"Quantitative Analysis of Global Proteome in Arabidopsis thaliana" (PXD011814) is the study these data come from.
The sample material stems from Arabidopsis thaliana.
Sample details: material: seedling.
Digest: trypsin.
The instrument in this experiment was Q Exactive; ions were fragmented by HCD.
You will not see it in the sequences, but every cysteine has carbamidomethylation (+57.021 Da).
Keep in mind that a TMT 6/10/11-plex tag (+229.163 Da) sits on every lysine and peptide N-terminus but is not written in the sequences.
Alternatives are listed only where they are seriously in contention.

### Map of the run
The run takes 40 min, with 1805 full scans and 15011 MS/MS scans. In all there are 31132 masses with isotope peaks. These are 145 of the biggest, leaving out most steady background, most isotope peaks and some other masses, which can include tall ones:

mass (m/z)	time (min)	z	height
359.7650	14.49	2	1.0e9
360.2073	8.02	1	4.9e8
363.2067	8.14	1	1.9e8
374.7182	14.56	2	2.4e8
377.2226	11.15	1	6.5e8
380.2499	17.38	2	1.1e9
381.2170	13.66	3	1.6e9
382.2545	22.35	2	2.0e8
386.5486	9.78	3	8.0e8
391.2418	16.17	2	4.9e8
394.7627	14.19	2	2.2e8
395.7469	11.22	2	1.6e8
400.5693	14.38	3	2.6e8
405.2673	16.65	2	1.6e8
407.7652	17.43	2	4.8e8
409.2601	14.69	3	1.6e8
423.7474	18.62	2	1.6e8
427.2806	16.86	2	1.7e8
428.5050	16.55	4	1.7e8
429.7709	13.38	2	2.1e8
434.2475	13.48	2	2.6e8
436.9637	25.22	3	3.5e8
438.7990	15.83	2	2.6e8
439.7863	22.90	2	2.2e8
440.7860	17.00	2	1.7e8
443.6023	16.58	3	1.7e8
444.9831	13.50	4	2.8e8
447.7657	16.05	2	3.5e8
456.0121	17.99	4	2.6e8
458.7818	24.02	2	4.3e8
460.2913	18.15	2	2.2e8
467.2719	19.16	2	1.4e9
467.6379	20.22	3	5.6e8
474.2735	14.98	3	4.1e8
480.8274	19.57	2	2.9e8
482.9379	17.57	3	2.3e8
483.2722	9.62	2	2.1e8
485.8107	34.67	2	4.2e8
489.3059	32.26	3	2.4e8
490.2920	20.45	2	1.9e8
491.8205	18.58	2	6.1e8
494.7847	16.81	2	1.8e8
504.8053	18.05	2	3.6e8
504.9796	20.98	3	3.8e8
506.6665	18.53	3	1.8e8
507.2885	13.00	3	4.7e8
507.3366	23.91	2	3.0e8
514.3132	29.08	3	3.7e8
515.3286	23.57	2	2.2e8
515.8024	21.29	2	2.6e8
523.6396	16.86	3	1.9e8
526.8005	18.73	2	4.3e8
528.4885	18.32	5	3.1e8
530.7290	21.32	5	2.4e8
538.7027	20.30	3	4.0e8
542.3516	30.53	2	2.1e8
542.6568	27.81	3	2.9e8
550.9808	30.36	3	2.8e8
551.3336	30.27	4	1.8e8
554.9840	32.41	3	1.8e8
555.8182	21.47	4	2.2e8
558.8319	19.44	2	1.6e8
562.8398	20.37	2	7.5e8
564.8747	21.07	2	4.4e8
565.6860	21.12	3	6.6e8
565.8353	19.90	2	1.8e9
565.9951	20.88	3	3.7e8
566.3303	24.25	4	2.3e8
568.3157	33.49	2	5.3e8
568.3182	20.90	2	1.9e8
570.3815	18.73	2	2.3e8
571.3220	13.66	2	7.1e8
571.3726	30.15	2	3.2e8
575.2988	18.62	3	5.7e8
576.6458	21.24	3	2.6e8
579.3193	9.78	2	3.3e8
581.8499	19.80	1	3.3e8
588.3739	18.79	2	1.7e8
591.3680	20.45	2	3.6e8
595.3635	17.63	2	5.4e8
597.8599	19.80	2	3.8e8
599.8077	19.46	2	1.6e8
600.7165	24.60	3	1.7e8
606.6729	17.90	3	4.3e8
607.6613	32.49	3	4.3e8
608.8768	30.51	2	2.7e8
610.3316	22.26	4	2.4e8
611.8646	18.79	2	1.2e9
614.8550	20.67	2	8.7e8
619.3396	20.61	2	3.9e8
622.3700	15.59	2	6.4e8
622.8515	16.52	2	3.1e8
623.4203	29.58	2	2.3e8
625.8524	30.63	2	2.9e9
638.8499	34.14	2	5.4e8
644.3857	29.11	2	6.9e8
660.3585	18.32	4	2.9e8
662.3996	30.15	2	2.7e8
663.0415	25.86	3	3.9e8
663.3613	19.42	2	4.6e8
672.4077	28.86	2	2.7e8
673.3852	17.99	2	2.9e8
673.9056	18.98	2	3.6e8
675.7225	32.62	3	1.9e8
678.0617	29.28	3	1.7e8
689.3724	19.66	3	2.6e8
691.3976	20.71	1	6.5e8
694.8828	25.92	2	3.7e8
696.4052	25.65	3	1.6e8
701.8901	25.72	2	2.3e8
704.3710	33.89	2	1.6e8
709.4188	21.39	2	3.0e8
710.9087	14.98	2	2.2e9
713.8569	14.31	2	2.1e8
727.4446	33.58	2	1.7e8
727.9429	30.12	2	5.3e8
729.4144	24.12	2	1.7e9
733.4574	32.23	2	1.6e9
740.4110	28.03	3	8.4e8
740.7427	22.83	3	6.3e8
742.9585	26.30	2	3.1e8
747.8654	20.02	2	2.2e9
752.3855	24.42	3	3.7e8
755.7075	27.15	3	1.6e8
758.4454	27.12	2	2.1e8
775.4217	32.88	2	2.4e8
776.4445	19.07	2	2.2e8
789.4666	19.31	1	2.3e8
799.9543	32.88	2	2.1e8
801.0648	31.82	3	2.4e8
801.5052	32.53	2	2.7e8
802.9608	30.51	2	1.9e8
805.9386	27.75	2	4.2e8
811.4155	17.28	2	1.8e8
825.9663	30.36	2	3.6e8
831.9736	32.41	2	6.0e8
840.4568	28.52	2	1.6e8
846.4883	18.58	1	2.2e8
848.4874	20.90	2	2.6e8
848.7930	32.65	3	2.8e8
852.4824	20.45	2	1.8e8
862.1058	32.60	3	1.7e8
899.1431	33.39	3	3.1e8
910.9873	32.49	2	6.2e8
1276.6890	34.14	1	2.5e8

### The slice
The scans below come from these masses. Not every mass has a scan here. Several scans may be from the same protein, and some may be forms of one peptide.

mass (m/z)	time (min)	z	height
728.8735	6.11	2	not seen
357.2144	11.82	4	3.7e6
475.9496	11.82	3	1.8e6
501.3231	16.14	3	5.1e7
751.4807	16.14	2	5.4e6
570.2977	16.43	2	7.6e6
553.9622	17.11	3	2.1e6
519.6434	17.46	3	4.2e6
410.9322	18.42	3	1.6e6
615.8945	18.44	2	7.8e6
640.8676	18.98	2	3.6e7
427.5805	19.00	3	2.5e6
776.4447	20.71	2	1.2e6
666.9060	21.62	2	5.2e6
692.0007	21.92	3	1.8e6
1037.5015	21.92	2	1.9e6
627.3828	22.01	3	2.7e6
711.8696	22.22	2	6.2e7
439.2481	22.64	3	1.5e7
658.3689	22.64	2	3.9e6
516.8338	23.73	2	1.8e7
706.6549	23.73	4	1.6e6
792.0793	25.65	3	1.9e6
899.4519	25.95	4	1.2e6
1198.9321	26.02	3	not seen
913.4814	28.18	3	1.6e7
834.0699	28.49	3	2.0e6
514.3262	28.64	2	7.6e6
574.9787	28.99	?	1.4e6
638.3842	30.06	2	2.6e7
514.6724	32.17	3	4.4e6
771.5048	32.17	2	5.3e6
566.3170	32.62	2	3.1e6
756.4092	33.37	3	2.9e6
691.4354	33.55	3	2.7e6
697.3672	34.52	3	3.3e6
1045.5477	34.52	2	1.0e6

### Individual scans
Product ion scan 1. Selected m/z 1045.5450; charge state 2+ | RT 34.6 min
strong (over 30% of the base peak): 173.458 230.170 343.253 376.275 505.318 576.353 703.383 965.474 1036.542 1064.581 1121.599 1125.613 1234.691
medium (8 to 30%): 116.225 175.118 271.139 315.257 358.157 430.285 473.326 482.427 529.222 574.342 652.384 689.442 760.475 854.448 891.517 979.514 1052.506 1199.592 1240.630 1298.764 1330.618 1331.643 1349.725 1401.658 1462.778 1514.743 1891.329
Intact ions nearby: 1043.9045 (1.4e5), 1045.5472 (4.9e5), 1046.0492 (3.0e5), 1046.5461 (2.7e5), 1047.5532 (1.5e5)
Putative peptide: LSGSEFDSFMAIAEK 99%
Source protein: Protein disulfide isomerase-like 1-1 (PDIL1-1, Q9XI01)
Fragment ions: 230.17 (cleaved tag), 315.26 (a1), 343.25 (b1), 376.28 (y1), 430.29 (b2), 505.32 (y2), 574.34 (b4), 576.35 (y3), 689.44 (y4), 703.38 (b5), 760.48 (y5), 891.52 (y6), 965.47 (b7), 1036.54 (precursor-H2O++), 1052.51 (b8), 1125.61 (y8), 1199.59 (b9), 1240.63 (y9), 1330.62 (b10), 1401.66 (b11), 1514.74 (b12)

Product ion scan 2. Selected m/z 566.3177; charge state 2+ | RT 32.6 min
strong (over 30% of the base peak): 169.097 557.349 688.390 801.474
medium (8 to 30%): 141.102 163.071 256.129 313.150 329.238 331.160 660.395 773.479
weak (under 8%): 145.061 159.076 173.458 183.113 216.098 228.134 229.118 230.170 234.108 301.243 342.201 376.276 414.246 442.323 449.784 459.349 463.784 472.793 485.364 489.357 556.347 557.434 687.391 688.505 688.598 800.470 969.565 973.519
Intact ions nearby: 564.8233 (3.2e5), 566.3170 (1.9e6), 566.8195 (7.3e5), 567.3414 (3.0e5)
Putative peptide: VLDMIPASG 99%
Source protein: Prolyl endopeptidase (C24_LOCUS4033, A0A5S9WNP3)
Fragment ions: 141.10 (internal-PA-CO), 145.06 (y2-H2O), 159.08 (internal-AS), 163.07 (y2), 169.10 (internal-PA), 216.10 (y3-H2O), 229.12 (internal-LD), 230.17 (cleaved tag), 234.11 (y3), 256.13 (internal-PAS), 301.24 (a1), 313.15 (y4-H2O), 329.24 (b1), 331.16 (y4), 442.32 (b2), 557.35 (b3), 660.40 (a4), 688.39 (b4), 773.48 (a5), 801.47 (b5), 969.57 (b7)

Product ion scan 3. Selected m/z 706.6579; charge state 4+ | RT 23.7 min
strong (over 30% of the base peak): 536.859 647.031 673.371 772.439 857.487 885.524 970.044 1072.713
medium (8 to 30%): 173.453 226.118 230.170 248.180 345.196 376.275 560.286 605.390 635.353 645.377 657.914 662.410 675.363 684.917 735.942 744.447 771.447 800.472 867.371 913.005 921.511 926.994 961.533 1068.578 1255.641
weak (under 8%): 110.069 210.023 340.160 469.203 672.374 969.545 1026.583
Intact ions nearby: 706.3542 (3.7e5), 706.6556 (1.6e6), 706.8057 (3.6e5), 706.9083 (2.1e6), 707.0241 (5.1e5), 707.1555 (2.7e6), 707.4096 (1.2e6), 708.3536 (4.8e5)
Putative peptide: EGGSIVLPQNEFNHPELKK 99%
Source protein: Eukaryotic translation initiation factor 3 subunit K (TIF3K1, Q9SZA3)
Fragment ions: 110.07 (immonium H), 226.12 (internal-PQ), 230.17 (cleaved tag), 340.16 (internal-PQN), 376.28 (y1), 469.20 (internal-PQNE), 536.86 (y5++), 560.29 (b4), 605.39 (y6++), 645.38 (a5), 647.03 (y12+++), 662.41 (y7++), 673.37 (b5), 735.94 (y8++), 744.45 (a6), 772.44 (b6), 800.47 (y9++), 857.49 (y10++), 885.52 (b7), 913.01 (y11-NH3++), 921.51 (y11++), 961.53 (y12-NH3++), 970.04 (y12++), 1026.58 (y13++), 1072.71 (y5)

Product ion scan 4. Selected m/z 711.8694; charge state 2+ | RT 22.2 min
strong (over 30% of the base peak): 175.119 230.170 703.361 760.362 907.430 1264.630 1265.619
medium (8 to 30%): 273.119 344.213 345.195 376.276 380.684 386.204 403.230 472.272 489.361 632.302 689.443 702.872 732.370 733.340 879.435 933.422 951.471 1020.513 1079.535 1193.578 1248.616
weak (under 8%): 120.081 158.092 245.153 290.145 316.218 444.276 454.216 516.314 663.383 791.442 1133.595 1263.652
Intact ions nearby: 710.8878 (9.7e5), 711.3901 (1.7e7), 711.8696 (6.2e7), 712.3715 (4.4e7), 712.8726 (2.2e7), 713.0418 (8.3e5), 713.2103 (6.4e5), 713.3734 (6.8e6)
Putative peptide: NQCQFILDR 99%
Source protein: Peroxidase 34 (PER34, Q9SMU8)
Fragment ions: 120.08 (immonium F), 158.09 (y1-NH3), 175.12 (y1), 230.17 (cleaved tag), 273.12 (y2-NH3), 290.15 (y2), 316.22 (a1), 344.21 (b1), 386.20 (y3-NH3), 403.23 (y3), 444.28 (a2), 472.27 (b2), 516.31 (y4), 632.30 (b3), 663.38 (y5), 702.87 (precursor-H2O++), 703.36 (precursor-NH3++), 732.37 (a4), 760.36 (b4), 791.44 (y6), 879.44 (a5), 907.43 (b5), 951.47 (y7), 1020.51 (b6), 1079.54 (y8), 1133.60 (b7), 1248.62 (b8)

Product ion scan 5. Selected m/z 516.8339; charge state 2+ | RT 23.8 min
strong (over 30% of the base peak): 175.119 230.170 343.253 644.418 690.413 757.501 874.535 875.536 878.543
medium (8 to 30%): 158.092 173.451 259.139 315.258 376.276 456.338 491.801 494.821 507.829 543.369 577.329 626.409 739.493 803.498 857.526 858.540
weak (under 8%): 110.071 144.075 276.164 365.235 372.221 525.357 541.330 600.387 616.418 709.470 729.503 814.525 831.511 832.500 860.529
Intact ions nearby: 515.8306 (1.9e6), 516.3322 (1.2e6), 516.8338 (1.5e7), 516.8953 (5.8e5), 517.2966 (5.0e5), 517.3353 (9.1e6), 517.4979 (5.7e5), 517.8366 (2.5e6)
Putative peptide: IISTLTR 80%; else LLTSLTR 15%
Another sequence also explains some of the peaks.
Source protein: ER membrane protein complex subunit 1 (AT9943_LOCUS18901, A0A7G2FBW7), if the peptide is right
Fragment ions (best match): 158.09 (y1-NH3), 175.12 (y1), 230.17 (cleaved tag), 259.14 (y2-NH3), 276.16 (y2), 315.26 (a1), 343.25 (b1), 372.22 (y3-NH3), 456.34 (b2), 507.83 (precursor-H2O++), 525.36 (b3-H2O), 543.37 (b3), 577.33 (y5), 616.42 (a4), 626.41 (b4-H2O), 644.42 (b4), 690.41 (y6), 729.50 (a5), 739.49 (b5-H2O), 757.50 (b5)

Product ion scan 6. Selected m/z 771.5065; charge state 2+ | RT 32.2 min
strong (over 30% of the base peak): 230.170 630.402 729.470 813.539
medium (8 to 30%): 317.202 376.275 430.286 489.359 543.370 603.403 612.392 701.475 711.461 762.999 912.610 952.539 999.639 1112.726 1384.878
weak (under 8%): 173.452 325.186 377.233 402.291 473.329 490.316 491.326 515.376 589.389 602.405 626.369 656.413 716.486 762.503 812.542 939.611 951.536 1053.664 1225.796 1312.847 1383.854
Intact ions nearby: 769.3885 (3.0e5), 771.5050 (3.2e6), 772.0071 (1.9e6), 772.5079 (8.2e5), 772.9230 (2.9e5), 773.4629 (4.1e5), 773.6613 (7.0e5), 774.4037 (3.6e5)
Putative peptide: SLLSVPINLK 99%
Source protein: ER membrane protein complex subunit 1 (AT9943_LOCUS18901, A0A7G2FBW7)
Fragment ions: 230.17 (cleaved tag), 317.20 (b1), 325.19 (internal-PIN), 376.28 (y1), 402.29 (a2), 430.29 (b2), 489.36 (y2), 515.38 (a3), 543.37 (b3), 602.41 (a4), 603.40 (y3), 612.39 (b4-H2O), 630.40 (b4), 701.48 (a5), 711.46 (b5-H2O), 716.49 (y4), 729.47 (b5), 762.50 (precursor-H2O++), 763.00 (precursor-H2O++ isotope), 813.54 (y5), 912.61 (y6), 939.61 (b7), 999.64 (y7), 1112.73 (y8)

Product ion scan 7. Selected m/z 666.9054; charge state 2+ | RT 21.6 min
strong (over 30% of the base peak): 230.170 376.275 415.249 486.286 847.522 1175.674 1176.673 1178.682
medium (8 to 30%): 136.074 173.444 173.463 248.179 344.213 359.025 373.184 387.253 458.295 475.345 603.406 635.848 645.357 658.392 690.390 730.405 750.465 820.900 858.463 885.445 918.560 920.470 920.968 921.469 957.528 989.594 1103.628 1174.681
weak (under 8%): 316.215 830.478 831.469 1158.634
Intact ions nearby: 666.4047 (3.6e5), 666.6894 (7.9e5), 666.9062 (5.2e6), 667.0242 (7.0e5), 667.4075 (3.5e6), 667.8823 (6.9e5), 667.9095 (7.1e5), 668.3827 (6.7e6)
Putative peptide: NAAPFQVK 99%
Source protein: At1g69250 (F23O10.17, Q9LDI9)
Fragment ions: 230.17 (cleaved tag), 316.22 (a1), 344.21 (b1), 373.18 (internal-PFQ), 376.28 (y1), 387.25 (a2), 415.25 (b2), 458.30 (a3), 475.35 (y2), 486.29 (b3), 603.41 (y3), 658.39 (precursor-NH3++), 730.41 (b5), 750.47 (y4), 847.52 (y5), 858.46 (b6), 918.56 (y6), 957.53 (b7), 989.59 (y7)

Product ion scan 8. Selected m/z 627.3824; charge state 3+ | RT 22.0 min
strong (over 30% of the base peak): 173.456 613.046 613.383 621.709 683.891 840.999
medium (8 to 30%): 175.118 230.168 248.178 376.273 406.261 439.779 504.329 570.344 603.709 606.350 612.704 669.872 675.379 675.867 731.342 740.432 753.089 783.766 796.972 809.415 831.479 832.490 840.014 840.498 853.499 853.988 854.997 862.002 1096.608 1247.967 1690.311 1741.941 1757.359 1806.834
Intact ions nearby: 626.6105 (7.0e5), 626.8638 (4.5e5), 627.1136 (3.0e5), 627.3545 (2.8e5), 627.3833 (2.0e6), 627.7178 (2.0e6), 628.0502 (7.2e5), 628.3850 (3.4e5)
Putative peptide: unidentified

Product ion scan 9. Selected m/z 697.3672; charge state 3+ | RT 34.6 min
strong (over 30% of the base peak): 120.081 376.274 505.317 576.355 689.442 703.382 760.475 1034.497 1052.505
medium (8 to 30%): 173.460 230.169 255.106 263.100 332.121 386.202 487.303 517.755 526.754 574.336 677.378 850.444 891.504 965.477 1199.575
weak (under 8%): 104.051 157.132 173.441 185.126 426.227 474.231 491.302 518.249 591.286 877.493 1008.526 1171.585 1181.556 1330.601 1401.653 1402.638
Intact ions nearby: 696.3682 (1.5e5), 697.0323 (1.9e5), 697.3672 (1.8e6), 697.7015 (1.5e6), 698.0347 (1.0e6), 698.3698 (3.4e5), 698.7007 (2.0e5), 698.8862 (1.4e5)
The same neutral mass as scan 1, in a different charge state and at about the same time. Shared peaks include that scan's b10, b11, y1, y2, y3, y4, y5 and y6.
Putative peptide: LSGSEFDSFMAIAEK 99%
Source protein: Protein disulfide isomerase-like 1-1 (PDIL1-1, Q9XI01)
Fragment ions: 104.05 (immonium M), 120.08 (immonium F), 157.13 (internal-AI-CO), 185.13 (internal-AI), 230.17 (cleaved tag), 263.10 (internal-FD), 376.27 (y1), 487.30 (b3), 505.32 (y2), 574.34 (b4), 576.36 (y3), 689.44 (y4), 703.38 (b5), 760.48 (y5), 850.44 (b6), 891.50 (y6), 965.48 (b7), 1034.50 (b8-H2O), 1052.51 (b8), 1171.59 (a9), 1181.56 (b9-H2O), 1199.58 (b9), 1330.60 (b10), 1401.65 (b11)

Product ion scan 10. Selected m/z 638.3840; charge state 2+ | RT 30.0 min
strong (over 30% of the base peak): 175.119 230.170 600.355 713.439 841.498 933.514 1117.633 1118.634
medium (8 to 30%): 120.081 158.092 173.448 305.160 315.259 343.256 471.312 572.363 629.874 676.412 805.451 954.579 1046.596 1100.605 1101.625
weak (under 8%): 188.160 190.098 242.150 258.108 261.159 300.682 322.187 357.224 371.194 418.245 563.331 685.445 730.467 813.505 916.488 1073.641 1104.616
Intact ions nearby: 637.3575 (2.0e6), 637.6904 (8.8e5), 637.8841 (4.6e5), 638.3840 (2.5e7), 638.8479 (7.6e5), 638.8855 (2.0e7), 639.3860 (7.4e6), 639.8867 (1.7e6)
Putative peptide: IQEIQLFR 99%
Source protein: Prolyl endopeptidase (C24_LOCUS4033, A0A5S9WNP3)
Fragment ions: 120.08 (immonium F), 158.09 (y1-NH3), 175.12 (y1), 230.17 (cleaved tag), 242.15 (internal-IQ), 258.11 (internal-QE), 261.16 (internal-LF), 305.16 (y2-NH3), 315.26 (a1), 322.19 (y2), 343.26 (b1), 371.19 (internal-QEI), 418.25 (y3-NH3), 471.31 (b2), 563.33 (y4), 572.36 (a3), 600.36 (b3), 629.87 (precursor-NH3++), 676.41 (y5), 685.45 (a4), 713.44 (b4), 805.45 (y6), 813.51 (a5), 841.50 (b5), 916.49 (y7-NH3), 933.51 (y7), 954.58 (b6)

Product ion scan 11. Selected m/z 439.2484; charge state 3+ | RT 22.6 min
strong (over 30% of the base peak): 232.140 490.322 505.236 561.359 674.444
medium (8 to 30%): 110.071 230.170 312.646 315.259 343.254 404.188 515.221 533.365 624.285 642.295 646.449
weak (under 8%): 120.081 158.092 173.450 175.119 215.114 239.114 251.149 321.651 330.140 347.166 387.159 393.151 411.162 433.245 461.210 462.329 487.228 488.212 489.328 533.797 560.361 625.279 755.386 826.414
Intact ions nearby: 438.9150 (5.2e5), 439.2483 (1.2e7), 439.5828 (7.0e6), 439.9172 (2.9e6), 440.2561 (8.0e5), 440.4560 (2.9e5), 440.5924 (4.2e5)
Putative peptide: LFALHTGDGR 99%
Source protein: ER membrane protein complex subunit 1 (AT9943_LOCUS18901, A0A7G2FBW7)
Fragment ions: 110.07 (immonium H), 120.08 (immonium F), 158.09 (y1-NH3), 175.12 (y1), 215.11 (y2-NH3), 230.17 (cleaved tag), 232.14 (y2), 239.11 (internal-HT), 251.15 (internal-LH), 312.65 (y6-H2O++), 315.26 (a1), 321.65 (y6++), 330.14 (y3-NH3), 343.25 (b1), 347.17 (y3), 387.16 (y4-NH3), 404.19 (y4), 411.16 (internal-HTGD), 433.25 (precursor-H2O+++), 462.33 (a2), 487.23 (y5-H2O), 488.21 (y5-NH3), 490.32 (b2), 505.24 (y5), 533.37 (a3), 533.80 (b8-H2O++), 561.36 (b3), 624.29 (y6-H2O), 642.30 (y6), 646.45 (a4), 674.44 (b4), 755.39 (y7), 826.41 (y8)

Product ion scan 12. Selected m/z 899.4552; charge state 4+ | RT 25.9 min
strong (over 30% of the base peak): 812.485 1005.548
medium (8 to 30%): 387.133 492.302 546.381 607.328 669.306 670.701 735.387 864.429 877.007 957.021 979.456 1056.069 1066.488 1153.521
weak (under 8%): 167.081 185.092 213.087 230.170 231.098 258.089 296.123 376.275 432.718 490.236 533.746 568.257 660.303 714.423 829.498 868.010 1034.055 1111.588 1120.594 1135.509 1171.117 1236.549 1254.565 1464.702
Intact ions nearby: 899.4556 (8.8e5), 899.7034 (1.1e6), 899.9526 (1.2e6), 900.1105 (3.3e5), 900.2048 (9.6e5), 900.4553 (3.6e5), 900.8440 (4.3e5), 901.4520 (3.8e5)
Putative peptide: YVDQEDSSTTETPCEPVTEIVRPADGLK 99%
Source protein: At1g69250 (F23O10.17, Q9LDI9)
Fragment ions: 213.09 (internal-TE-H2O), 230.17 (cleaved tag), 231.10 (internal-TE), 258.09 (internal-PC), 376.28 (y1), 387.13 (internal-PCE), 492.30 (b2), 546.38 (y3), 607.33 (b3), 670.70 (y16+++), 714.42 (y11++), 735.39 (b4), 812.49 (y13++), 829.50 (y6), 864.43 (b5), 877.01 (y14++), 957.02 (y15++), 979.46 (b6), 1005.55 (y16++), 1056.07 (y17++), 1066.49 (b7), 1111.59 (y18-H2O++), 1120.59 (y18++), 1135.51 (b8-H2O), 1153.52 (b8), 1171.12 (y19++), 1236.55 (b9-H2O), 1254.57 (b9)

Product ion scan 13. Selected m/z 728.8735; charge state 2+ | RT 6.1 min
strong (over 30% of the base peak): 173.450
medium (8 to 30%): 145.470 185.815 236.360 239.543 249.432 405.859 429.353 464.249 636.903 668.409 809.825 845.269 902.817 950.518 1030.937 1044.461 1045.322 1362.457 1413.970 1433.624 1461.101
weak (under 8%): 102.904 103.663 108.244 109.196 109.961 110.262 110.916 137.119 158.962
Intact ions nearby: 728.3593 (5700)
Putative peptide: unidentified

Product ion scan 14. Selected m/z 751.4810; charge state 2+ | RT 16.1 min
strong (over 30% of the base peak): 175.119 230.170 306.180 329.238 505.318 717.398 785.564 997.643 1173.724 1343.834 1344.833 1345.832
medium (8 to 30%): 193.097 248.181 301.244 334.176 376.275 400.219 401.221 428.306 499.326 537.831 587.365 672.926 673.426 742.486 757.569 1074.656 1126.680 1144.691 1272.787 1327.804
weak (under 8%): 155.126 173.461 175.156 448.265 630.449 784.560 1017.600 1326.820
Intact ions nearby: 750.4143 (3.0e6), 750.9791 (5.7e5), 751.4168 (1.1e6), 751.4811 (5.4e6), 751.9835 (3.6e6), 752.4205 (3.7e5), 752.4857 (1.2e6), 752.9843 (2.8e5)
Putative peptide: VVKPDEK 98%
Source protein: Small ribosomal subunit protein cS23z (At1g68590, Q9SX22)
Fragment ions: 230.17 (cleaved tag), 301.24 (a1), 329.24 (b1), 376.28 (y1), 428.31 (b2), 499.33 (b5++), 505.32 (y2), 537.83 (y5++), 587.37 (y6++), 717.40 (y4), 757.57 (a3), 785.56 (b3), 997.64 (b5), 1074.66 (y5), 1126.68 (b6), 1173.72 (y6)

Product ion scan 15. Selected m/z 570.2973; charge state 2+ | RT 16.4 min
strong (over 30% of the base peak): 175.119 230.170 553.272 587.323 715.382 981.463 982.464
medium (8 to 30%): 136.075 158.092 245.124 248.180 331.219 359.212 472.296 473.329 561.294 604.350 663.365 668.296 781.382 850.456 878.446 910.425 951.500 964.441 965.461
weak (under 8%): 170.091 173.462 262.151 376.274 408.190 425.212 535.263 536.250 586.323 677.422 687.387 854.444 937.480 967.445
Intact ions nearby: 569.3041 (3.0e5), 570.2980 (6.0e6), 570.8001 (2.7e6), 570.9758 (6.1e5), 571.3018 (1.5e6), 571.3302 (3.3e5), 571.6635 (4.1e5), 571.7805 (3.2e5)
Putative peptide: ELDQYSR 99%
Source protein: Calcium-transporting ATPase 4, endoplasmic reticulum-type (ECA4, Q9XES1) (or a close relative)
Fragment ions: 136.08 (immonium Y), 158.09 (y1-NH3), 175.12 (y1), 230.17 (cleaved tag), 245.12 (y2-NH3), 262.15 (y2), 331.22 (a1), 359.21 (b1), 408.19 (y3-NH3), 425.21 (y3), 472.30 (b2), 535.26 (y4-H2O), 536.25 (y4-NH3), 553.27 (y4), 561.29 (precursor-H2O++), 587.32 (b3), 668.30 (y5), 687.39 (a4), 715.38 (b4), 781.38 (y6), 878.45 (b5)

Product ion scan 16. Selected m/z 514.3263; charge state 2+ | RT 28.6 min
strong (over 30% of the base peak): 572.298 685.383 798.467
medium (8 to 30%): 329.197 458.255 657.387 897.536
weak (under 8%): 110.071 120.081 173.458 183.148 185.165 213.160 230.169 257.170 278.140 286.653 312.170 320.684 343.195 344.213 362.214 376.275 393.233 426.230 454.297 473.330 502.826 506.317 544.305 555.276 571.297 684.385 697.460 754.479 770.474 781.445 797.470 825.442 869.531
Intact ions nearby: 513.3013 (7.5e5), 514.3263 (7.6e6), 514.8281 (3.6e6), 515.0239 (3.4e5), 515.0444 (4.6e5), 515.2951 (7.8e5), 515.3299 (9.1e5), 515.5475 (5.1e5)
Putative peptide: unknown

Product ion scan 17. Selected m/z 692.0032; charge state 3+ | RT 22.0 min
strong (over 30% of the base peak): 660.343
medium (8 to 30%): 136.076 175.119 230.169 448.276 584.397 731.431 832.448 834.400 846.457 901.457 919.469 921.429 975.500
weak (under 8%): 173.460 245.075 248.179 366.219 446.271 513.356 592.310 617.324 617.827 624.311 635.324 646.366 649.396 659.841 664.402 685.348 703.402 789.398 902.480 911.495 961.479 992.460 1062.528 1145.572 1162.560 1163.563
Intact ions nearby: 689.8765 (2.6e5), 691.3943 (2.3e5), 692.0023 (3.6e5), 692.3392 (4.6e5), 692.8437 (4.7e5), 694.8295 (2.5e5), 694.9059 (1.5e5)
Putative peptide: FAPTGESYASGSEDGTIR 99%
Source protein: Serine-threonine kinase receptor-associated protein (At3g15610, A0A384KUR2)
Fragment ions: 136.08 (immonium Y), 175.12 (y1), 230.17 (cleaved tag), 446.27 (y4), 448.28 (b2), 646.37 (b4), 703.40 (b5), 832.45 (b6), 834.40 (y8), 901.46 (b7-H2O), 919.47 (b7), 921.43 (y9), 992.46 (y10)

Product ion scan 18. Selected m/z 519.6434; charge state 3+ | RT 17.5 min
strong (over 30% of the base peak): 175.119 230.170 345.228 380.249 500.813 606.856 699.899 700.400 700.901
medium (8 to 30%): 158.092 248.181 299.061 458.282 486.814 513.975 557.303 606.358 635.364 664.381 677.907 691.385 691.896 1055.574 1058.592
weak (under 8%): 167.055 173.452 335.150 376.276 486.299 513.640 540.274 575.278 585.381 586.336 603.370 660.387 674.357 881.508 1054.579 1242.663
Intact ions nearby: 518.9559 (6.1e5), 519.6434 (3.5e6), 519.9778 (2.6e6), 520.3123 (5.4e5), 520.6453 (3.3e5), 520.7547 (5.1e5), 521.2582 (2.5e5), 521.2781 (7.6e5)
Putative peptide: DLQGKPDGLR 99%
Source protein: A_TM021B04.11 protein (A_TM021B04.11, O04645)
Fragment ions: 158.09 (y1-NH3), 175.12 (y1), 230.17 (cleaved tag), 345.23 (y3), 458.28 (b2), 486.30 (y7++), 500.81 (b5++), 513.64 (precursor-H2O+++), 513.98 (precursor-NH3+++), 540.27 (y5-NH3), 557.30 (y5), 586.34 (b3), 606.86 (b7++), 635.36 (b8++), 691.90 (b9++)

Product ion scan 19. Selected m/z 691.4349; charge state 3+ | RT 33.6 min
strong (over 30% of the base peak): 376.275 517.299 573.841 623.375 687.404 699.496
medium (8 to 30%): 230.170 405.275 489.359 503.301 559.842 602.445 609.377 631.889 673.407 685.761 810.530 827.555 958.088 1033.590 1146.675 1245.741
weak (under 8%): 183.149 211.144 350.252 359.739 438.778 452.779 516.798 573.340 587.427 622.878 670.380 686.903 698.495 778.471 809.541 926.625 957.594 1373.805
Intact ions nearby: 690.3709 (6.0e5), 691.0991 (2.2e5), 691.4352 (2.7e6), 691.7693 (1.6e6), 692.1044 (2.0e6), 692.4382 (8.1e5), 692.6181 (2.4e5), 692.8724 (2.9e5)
Putative peptide: KMWELVQPLLK 99%
Source protein: Nucleic acid-binding, OB-fold-like protein (F24G16.250, Q9M1X8)
Fragment ions: 183.15 (internal-PL-CO), 211.14 (internal-PL), 230.17 (cleaved tag), 350.25 (y4++), 359.74 (b2++), 376.28 (y1), 452.78 (b3++), 489.36 (y2), 517.30 (b4++), 573.84 (b5++), 587.43 (b1), 602.45 (y3), 623.38 (b6++), 685.76 (precursor-NH3+++), 687.40 (b7++), 699.50 (y4), 810.53 (y5-NH3), 827.56 (y5), 926.63 (y6), 1033.59 (b4), 1146.68 (b5), 1245.74 (b6), 1373.81 (b7)

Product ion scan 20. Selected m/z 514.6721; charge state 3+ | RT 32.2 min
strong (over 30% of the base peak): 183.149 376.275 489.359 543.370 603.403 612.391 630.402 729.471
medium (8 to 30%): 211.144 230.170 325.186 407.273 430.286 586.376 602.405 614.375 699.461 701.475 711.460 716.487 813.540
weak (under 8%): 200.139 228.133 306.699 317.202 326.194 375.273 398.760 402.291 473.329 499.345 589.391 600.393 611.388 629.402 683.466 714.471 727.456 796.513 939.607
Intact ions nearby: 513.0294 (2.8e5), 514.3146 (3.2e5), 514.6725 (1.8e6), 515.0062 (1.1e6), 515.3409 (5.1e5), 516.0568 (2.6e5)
Same neutral mass as scan 6, at another charge and at about the same time. Shared peaks include scan 6's b4, b5, b7, y1, y2, y3, y4 and y5.
Putative peptide: SLLSVPINLK 99%
Source protein: ER membrane protein complex subunit 1 (AT9943_LOCUS18901, A0A7G2FBW7)
Fragment ions: 183.15 (internal-PI-CO), 200.14 (internal-IN-CO), 211.14 (internal-PI), 228.13 (internal-IN), 230.17 (cleaved tag), 317.20 (b1), 325.19 (internal-PIN), 376.28 (y1), 398.76 (y5-NH3++), 402.29 (a2), 407.27 (y5++), 430.29 (b2), 489.36 (y2), 543.37 (b3), 586.38 (y3-NH3), 602.41 (a4), 603.40 (y3), 612.39 (b4-H2O), 630.40 (b4), 699.46 (y4-NH3), 701.48 (a5), 711.46 (b5-H2O), 716.49 (y4), 729.47 (b5), 796.51 (y5-NH3), 813.54 (y5), 939.61 (b7)

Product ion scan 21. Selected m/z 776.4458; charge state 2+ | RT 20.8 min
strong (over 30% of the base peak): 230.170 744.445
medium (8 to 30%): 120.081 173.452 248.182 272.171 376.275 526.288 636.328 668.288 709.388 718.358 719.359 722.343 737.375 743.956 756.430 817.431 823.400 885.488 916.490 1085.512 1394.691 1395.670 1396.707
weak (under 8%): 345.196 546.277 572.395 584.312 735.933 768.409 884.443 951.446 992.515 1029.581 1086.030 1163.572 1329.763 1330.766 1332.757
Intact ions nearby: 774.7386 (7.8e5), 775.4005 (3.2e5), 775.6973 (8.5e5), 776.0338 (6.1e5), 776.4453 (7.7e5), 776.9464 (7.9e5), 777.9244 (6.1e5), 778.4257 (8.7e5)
Putative peptide: DSNATVVLM[+15.9949]K 90%
Source protein: DUF7880 domain-containing protein (At2g26340, F4IUI9)
Fragment ions: 230.17 (cleaved tag), 345.20 (b1), 376.28 (y1), 546.28 (b3), 572.40 (y3-CH4SO), 718.36 (b5), 744.45 (precursor-CH4SO++), 817.43 (b6), 916.49 (b7), 1029.58 (b8)

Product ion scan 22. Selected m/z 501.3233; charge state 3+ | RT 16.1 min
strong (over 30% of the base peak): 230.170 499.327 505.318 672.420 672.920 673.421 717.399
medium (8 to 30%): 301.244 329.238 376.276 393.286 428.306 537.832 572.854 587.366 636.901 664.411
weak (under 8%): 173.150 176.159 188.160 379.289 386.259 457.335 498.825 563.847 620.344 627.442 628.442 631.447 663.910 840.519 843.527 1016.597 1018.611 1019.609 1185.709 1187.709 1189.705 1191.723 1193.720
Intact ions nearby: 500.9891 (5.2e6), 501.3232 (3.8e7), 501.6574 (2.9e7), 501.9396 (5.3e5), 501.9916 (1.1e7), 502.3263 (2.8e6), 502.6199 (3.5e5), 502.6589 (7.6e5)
The same neutral mass as scan 14, in a different charge state and at about the same time. The peaks in common include scan 14's b1, b2, b5++, y1, y2, y4, y5++ and y6++.
Putative peptide: VVKPDEK 99%
Source protein: Small ribosomal subunit protein cS23z (At1g68590, Q9SX22)
Fragment ions: 230.17 (cleaved tag), 301.24 (a1), 329.24 (b1), 376.28 (y1), 393.29 (b3++), 428.31 (b2), 499.33 (b5++), 505.32 (y2), 537.83 (y5++), 563.85 (b6++), 587.37 (y6++), 620.34 (y3), 717.40 (y4)

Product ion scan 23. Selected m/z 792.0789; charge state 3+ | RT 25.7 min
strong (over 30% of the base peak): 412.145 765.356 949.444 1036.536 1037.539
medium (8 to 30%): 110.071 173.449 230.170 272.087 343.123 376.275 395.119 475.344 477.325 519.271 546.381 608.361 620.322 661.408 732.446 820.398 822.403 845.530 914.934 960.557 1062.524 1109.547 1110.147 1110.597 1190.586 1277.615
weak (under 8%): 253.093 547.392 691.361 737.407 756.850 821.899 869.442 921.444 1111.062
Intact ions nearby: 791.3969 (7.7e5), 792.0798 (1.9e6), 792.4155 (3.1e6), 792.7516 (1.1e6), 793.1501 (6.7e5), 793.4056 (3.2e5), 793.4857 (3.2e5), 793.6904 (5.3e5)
Putative peptide: FQDAEELQSHDLADAVK 99%
Source protein: hypothetical protein (AT9943_LOCUS707, A0A7G2DPC3)
Fragment ions: 110.07 (immonium H), 230.17 (cleaved tag), 253.09 (internal-HD), 376.28 (y1), 475.34 (y2), 546.38 (y3), 620.32 (b3), 661.41 (y4), 691.36 (b4), 732.45 (y5), 756.85 (b11-NH3++), 765.36 (b11++), 820.40 (b5), 821.90 (b12++), 822.40 (b12++ isotope), 845.53 (y6), 869.44 (y14-NH3++), 914.93 (b14++), 949.44 (b6), 960.56 (y7), 1062.52 (b7), 1190.59 (b8), 1277.62 (b9)

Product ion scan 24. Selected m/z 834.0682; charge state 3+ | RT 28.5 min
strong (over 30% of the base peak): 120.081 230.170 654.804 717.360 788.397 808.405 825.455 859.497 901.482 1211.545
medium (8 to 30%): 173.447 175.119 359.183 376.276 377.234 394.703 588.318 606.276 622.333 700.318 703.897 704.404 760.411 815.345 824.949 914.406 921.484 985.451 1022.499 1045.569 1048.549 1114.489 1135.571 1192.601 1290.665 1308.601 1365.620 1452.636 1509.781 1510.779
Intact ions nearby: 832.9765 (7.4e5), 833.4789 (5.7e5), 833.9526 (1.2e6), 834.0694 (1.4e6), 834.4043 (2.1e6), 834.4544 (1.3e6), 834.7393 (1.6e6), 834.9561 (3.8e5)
Putative peptide: DGSVEALFSGPPEAVDEMHQR 99%
Source protein: acylphosphatase (At5g03370, A0A654FXY8)
Fragment ions: 120.08 (immonium F), 175.12 (y1), 230.17 (cleaved tag), 588.32 (b4), 606.28 (y10++), 654.80 (y11++), 700.32 (y5), 717.36 (b5), 788.40 (b6), 815.35 (y6), 901.48 (b7), 914.41 (y7), 985.45 (y8), 1048.55 (b8), 1114.49 (y9), 1135.57 (b9), 1192.60 (b10), 1211.55 (y10), 1308.60 (y11), 1365.62 (y12)

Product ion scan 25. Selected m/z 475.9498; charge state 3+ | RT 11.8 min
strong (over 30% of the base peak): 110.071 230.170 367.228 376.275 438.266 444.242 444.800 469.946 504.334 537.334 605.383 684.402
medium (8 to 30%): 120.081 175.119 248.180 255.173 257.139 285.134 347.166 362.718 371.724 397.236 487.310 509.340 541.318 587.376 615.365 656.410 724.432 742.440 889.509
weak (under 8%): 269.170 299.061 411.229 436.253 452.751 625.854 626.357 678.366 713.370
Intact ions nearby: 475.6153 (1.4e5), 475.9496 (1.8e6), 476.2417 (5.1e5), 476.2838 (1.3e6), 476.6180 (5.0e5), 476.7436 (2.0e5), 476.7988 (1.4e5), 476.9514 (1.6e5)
Putative peptide: HAVFHTQK 99%
Source protein: ER membrane protein complex subunit 1 (AT9943_LOCUS18901, A0A7G2FBW7)
Fragment ions: 110.07 (immonium H), 120.08 (immonium F), 230.17 (cleaved tag), 257.14 (internal-FH-CO), 269.17 (b3++), 285.13 (internal-FH), 362.72 (y4-H2O++), 367.23 (b1), 371.72 (y4++), 376.28 (y1), 436.25 (y5-H2O++), 438.27 (b2), 452.75 (b6-H2O++), 469.95 (precursor-H2O+++), 487.31 (y2-NH3), 504.33 (y2), 509.34 (a3), 537.33 (b3), 587.38 (y3-H2O), 605.38 (y3), 656.41 (a4), 684.40 (b4), 724.43 (y4-H2O), 742.44 (y4), 889.51 (y5)

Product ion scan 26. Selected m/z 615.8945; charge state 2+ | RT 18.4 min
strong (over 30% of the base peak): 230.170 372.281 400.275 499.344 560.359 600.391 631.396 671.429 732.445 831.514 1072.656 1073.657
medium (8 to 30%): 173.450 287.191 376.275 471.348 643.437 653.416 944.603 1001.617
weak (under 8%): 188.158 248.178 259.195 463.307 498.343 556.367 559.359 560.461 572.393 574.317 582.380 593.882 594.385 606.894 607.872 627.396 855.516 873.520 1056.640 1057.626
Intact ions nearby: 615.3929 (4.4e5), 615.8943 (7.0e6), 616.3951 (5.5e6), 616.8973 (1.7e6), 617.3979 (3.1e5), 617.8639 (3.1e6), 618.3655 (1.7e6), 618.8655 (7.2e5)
Putative peptide: GIVTAPSK 99%
Source protein: ER membrane protein complex subunit 1 (AT9943_LOCUS18901, A0A7G2FBW7)
Fragment ions: 230.17 (cleaved tag), 259.20 (a1), 287.19 (b1), 372.28 (a2), 376.28 (y1), 400.28 (b2), 463.31 (y2), 471.35 (a3), 499.34 (b3), 560.36 (y3), 572.39 (a4), 582.38 (b4-H2O), 600.39 (b4), 606.89 (precursor-H2O++), 631.40 (y4), 643.44 (a5), 653.42 (b5-H2O), 671.43 (b5), 732.45 (y5), 831.51 (y6), 855.52 (b7), 944.60 (y7)

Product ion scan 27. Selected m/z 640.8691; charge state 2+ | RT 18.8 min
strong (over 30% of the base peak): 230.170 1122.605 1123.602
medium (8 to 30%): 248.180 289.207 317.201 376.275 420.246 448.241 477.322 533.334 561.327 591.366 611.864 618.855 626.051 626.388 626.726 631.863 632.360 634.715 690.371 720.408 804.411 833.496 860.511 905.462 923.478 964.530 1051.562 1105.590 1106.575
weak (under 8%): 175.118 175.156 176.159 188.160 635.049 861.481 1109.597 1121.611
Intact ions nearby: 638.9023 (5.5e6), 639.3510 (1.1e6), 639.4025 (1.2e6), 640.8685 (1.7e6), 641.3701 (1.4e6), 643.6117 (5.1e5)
Putative peptide: SMLENTK 99%
Source protein: Villin-2 (VLN2, O81644)
Fragment ions: 230.17 (cleaved tag), 289.21 (a1), 317.20 (b1), 376.28 (y1), 420.25 (a2), 448.24 (b2), 477.32 (y2), 533.33 (a3), 561.33 (b3), 591.37 (y3), 631.86 (precursor-H2O++), 632.36 (precursor-NH3++), 690.37 (b4), 720.41 (y4), 804.41 (b5), 833.50 (y5), 905.46 (b6), 964.53 (y6)

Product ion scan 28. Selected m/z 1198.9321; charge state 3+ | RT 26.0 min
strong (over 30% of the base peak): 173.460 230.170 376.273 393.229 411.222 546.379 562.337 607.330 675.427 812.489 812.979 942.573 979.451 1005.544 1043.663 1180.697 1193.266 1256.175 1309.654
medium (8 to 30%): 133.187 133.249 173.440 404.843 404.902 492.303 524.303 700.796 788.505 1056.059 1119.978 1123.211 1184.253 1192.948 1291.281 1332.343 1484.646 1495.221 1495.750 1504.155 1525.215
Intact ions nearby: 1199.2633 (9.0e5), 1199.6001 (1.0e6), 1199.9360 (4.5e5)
Same neutral mass as scan 12, at another charge and at about the same time. Recurring here: scan 12's b2, b3, b6, y1, y3, y13++, y16++ and y17++.
Putative peptide: YVDQEDSSTTETPCEPVTEIVRPADGLK 90%
Source protein: At1g69250 (F23O10.17, Q9LDI9)
Fragment ions: 230.17 (cleaved tag), 376.27 (y1), 393.23 (b1), 492.30 (b2), 546.38 (y3), 607.33 (b3), 812.49 (y13++), 979.45 (b6), 1005.54 (y16++), 1056.06 (y17++), 1192.95 (precursor-H2O+++), 1193.27 (precursor-NH3+++), 1256.18 (y21-H2O++), 1484.65 (b11), 1525.22 (b25++)

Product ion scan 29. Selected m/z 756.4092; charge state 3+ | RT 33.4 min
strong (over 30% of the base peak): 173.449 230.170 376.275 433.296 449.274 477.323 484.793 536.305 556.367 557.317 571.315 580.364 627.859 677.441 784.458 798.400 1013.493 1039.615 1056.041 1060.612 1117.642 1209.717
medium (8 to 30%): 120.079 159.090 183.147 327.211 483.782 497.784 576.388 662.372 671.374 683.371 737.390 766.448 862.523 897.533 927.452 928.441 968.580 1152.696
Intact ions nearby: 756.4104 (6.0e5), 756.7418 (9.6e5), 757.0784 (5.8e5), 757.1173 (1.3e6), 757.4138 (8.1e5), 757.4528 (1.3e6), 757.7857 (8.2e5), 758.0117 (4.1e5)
Putative peptide: KDEYFLSCWFGK 99%
Source protein: Villin-2 (VLN2, O81644)
Fragment ions: 120.08 (immonium F), 159.09 (immonium W), 230.17 (cleaved tag), 376.28 (y1), 433.30 (y2), 497.78 (b4++), 571.32 (b5++), 580.36 (y3), 627.86 (b6++), 662.37 (b7-H2O++), 671.37 (b7++), 766.45 (y4)
Likely also present: VGGIPMLAALGPTGQTVTK, 3+, precursor 757.12. Ions: 477.32 (y2), 556.37 (b4), 576.39 (y3), 677.44 (y4), 784.46 (b6), 862.52 (y6), 968.58 (b8), 1039.62 (b9), 1060.61 (y8), 1117.64 (y9), 1152.70 (b10), 1209.72 (b11)

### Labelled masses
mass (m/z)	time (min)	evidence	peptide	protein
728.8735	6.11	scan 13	unlabelled	-
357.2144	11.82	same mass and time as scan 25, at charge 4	HAVFHTQK	ER membrane protein complex subunit 1 (A0A7G2FBW7)
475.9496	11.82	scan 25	HAVFHTQK	ER membrane protein complex subunit 1 (A0A7G2FBW7)
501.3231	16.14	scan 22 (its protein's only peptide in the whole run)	VVKPDEK	At1g68590 (rests on one peptide)
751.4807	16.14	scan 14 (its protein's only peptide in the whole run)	VVKPDEK	At1g68590 (rests on one peptide)
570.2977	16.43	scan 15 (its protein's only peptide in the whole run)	ELDQYSR	ECA4 (or a close relative) (rests on one peptide)
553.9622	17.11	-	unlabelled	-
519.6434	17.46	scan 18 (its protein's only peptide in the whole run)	DLQGKPDGLR	A_TM021B04.11 protein (O04645) (rests on one peptide)
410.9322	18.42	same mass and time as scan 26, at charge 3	GIVTAPSK	ER membrane protein complex subunit 1 (A0A7G2FBW7)
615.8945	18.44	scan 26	GIVTAPSK	ER membrane protein complex subunit 1 (A0A7G2FBW7)
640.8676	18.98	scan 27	SMLENTK	VLN2
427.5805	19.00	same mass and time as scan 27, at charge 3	SMLENTK	VLN2
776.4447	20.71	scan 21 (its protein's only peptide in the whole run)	DSNATVVLM[+15.9949]K	DUF7880 domain-containing protein (F4IUI9) (rests on one peptide)
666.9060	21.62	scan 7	NAAPFQVK	F23O10.17
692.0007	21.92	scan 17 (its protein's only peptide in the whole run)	FAPTGESYASGSEDGTIR	Serine-threonine kinase receptor-associated protein (A0A384KUR2) (rests on one peptide)
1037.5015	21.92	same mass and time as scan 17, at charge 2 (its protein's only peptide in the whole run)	FAPTGESYASGSEDGTIR	Serine-threonine kinase receptor-associated protein (A0A384KUR2) (rests on one peptide)
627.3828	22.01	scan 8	unlabelled	-
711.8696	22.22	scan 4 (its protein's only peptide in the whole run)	NQCQFILDR	PER34 (rests on one peptide)
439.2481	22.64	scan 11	LFALHTGDGR	ER membrane protein complex subunit 1 (A0A7G2FBW7)
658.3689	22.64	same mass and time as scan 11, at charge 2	LFALHTGDGR	ER membrane protein complex subunit 1 (A0A7G2FBW7)
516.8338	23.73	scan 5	IISTLTR (uncertain)	ER membrane protein complex subunit 1 (A0A7G2FBW7), if the peptide is right
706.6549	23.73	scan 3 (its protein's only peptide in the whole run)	EGGSIVLPQNEFNHPELKK	TIF3K1 (rests on one peptide)
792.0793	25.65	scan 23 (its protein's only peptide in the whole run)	FQDAEELQSHDLADAVK	hypothetical protein (A0A7G2DPC3) (rests on one peptide)
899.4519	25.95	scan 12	YVDQEDSSTTETPCEPVTEIVRPADGLK	F23O10.17
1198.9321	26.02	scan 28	YVDQEDSSTTETPCEPVTEIVRPADGLK	F23O10.17
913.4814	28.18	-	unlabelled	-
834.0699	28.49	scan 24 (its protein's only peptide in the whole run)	DGSVEALFSGPPEAVDEMHQR	acylphosphatase (A0A654FXY8) (rests on one peptide)
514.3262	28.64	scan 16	unlabelled	-
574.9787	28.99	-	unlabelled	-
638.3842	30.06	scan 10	IQEIQLFR	Prolyl endopeptidase (A0A5S9WNP3)
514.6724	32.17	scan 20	SLLSVPINLK	ER membrane protein complex subunit 1 (A0A7G2FBW7)
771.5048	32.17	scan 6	SLLSVPINLK	ER membrane protein complex subunit 1 (A0A7G2FBW7)
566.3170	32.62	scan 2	VLDMIPASG	Prolyl endopeptidase (A0A5S9WNP3)
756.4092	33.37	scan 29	KDEYFLSCWFGK	VLN2
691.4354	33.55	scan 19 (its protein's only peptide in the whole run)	KMWELVQPLLK	F24G16.250 (rests on one peptide)
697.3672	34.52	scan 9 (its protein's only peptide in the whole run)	LSGSEFDSFMAIAEK	PDIL1-1 (rests on one peptide)
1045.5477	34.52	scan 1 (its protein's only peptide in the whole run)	LSGSEFDSFMAIAEK	PDIL1-1 (rests on one peptide)

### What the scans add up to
- Scans 2 and 10: 2 peptides of Prolyl endopeptidase (C24_LOCUS4033, A0A5S9WNP3). These scans cover residues 423-430 and 789-797 of its 797 residues.
- Scans 6, 11, 20, 25 and 26: 4 peptides of ER membrane protein complex subunit 1 (AT9943_LOCUS18901, A0A7G2FBW7). These scans cover residues 593-600, 682-691, 1048-1057 and 1461-1468 of its 1533 residues. Scan 5 may belong here too.
- Scans 7, 12 and 28: 2 peptides of At1g69250 (F23O10.17, Q9LDI9). These scans cover residues 128-155 and 228-235 of its 427 residues.
- Scans 27 and 29: 2 peptides of Villin-2 (VLN2, O81644). These scans cover residues 272-278 and 431-442 of its 976 residues.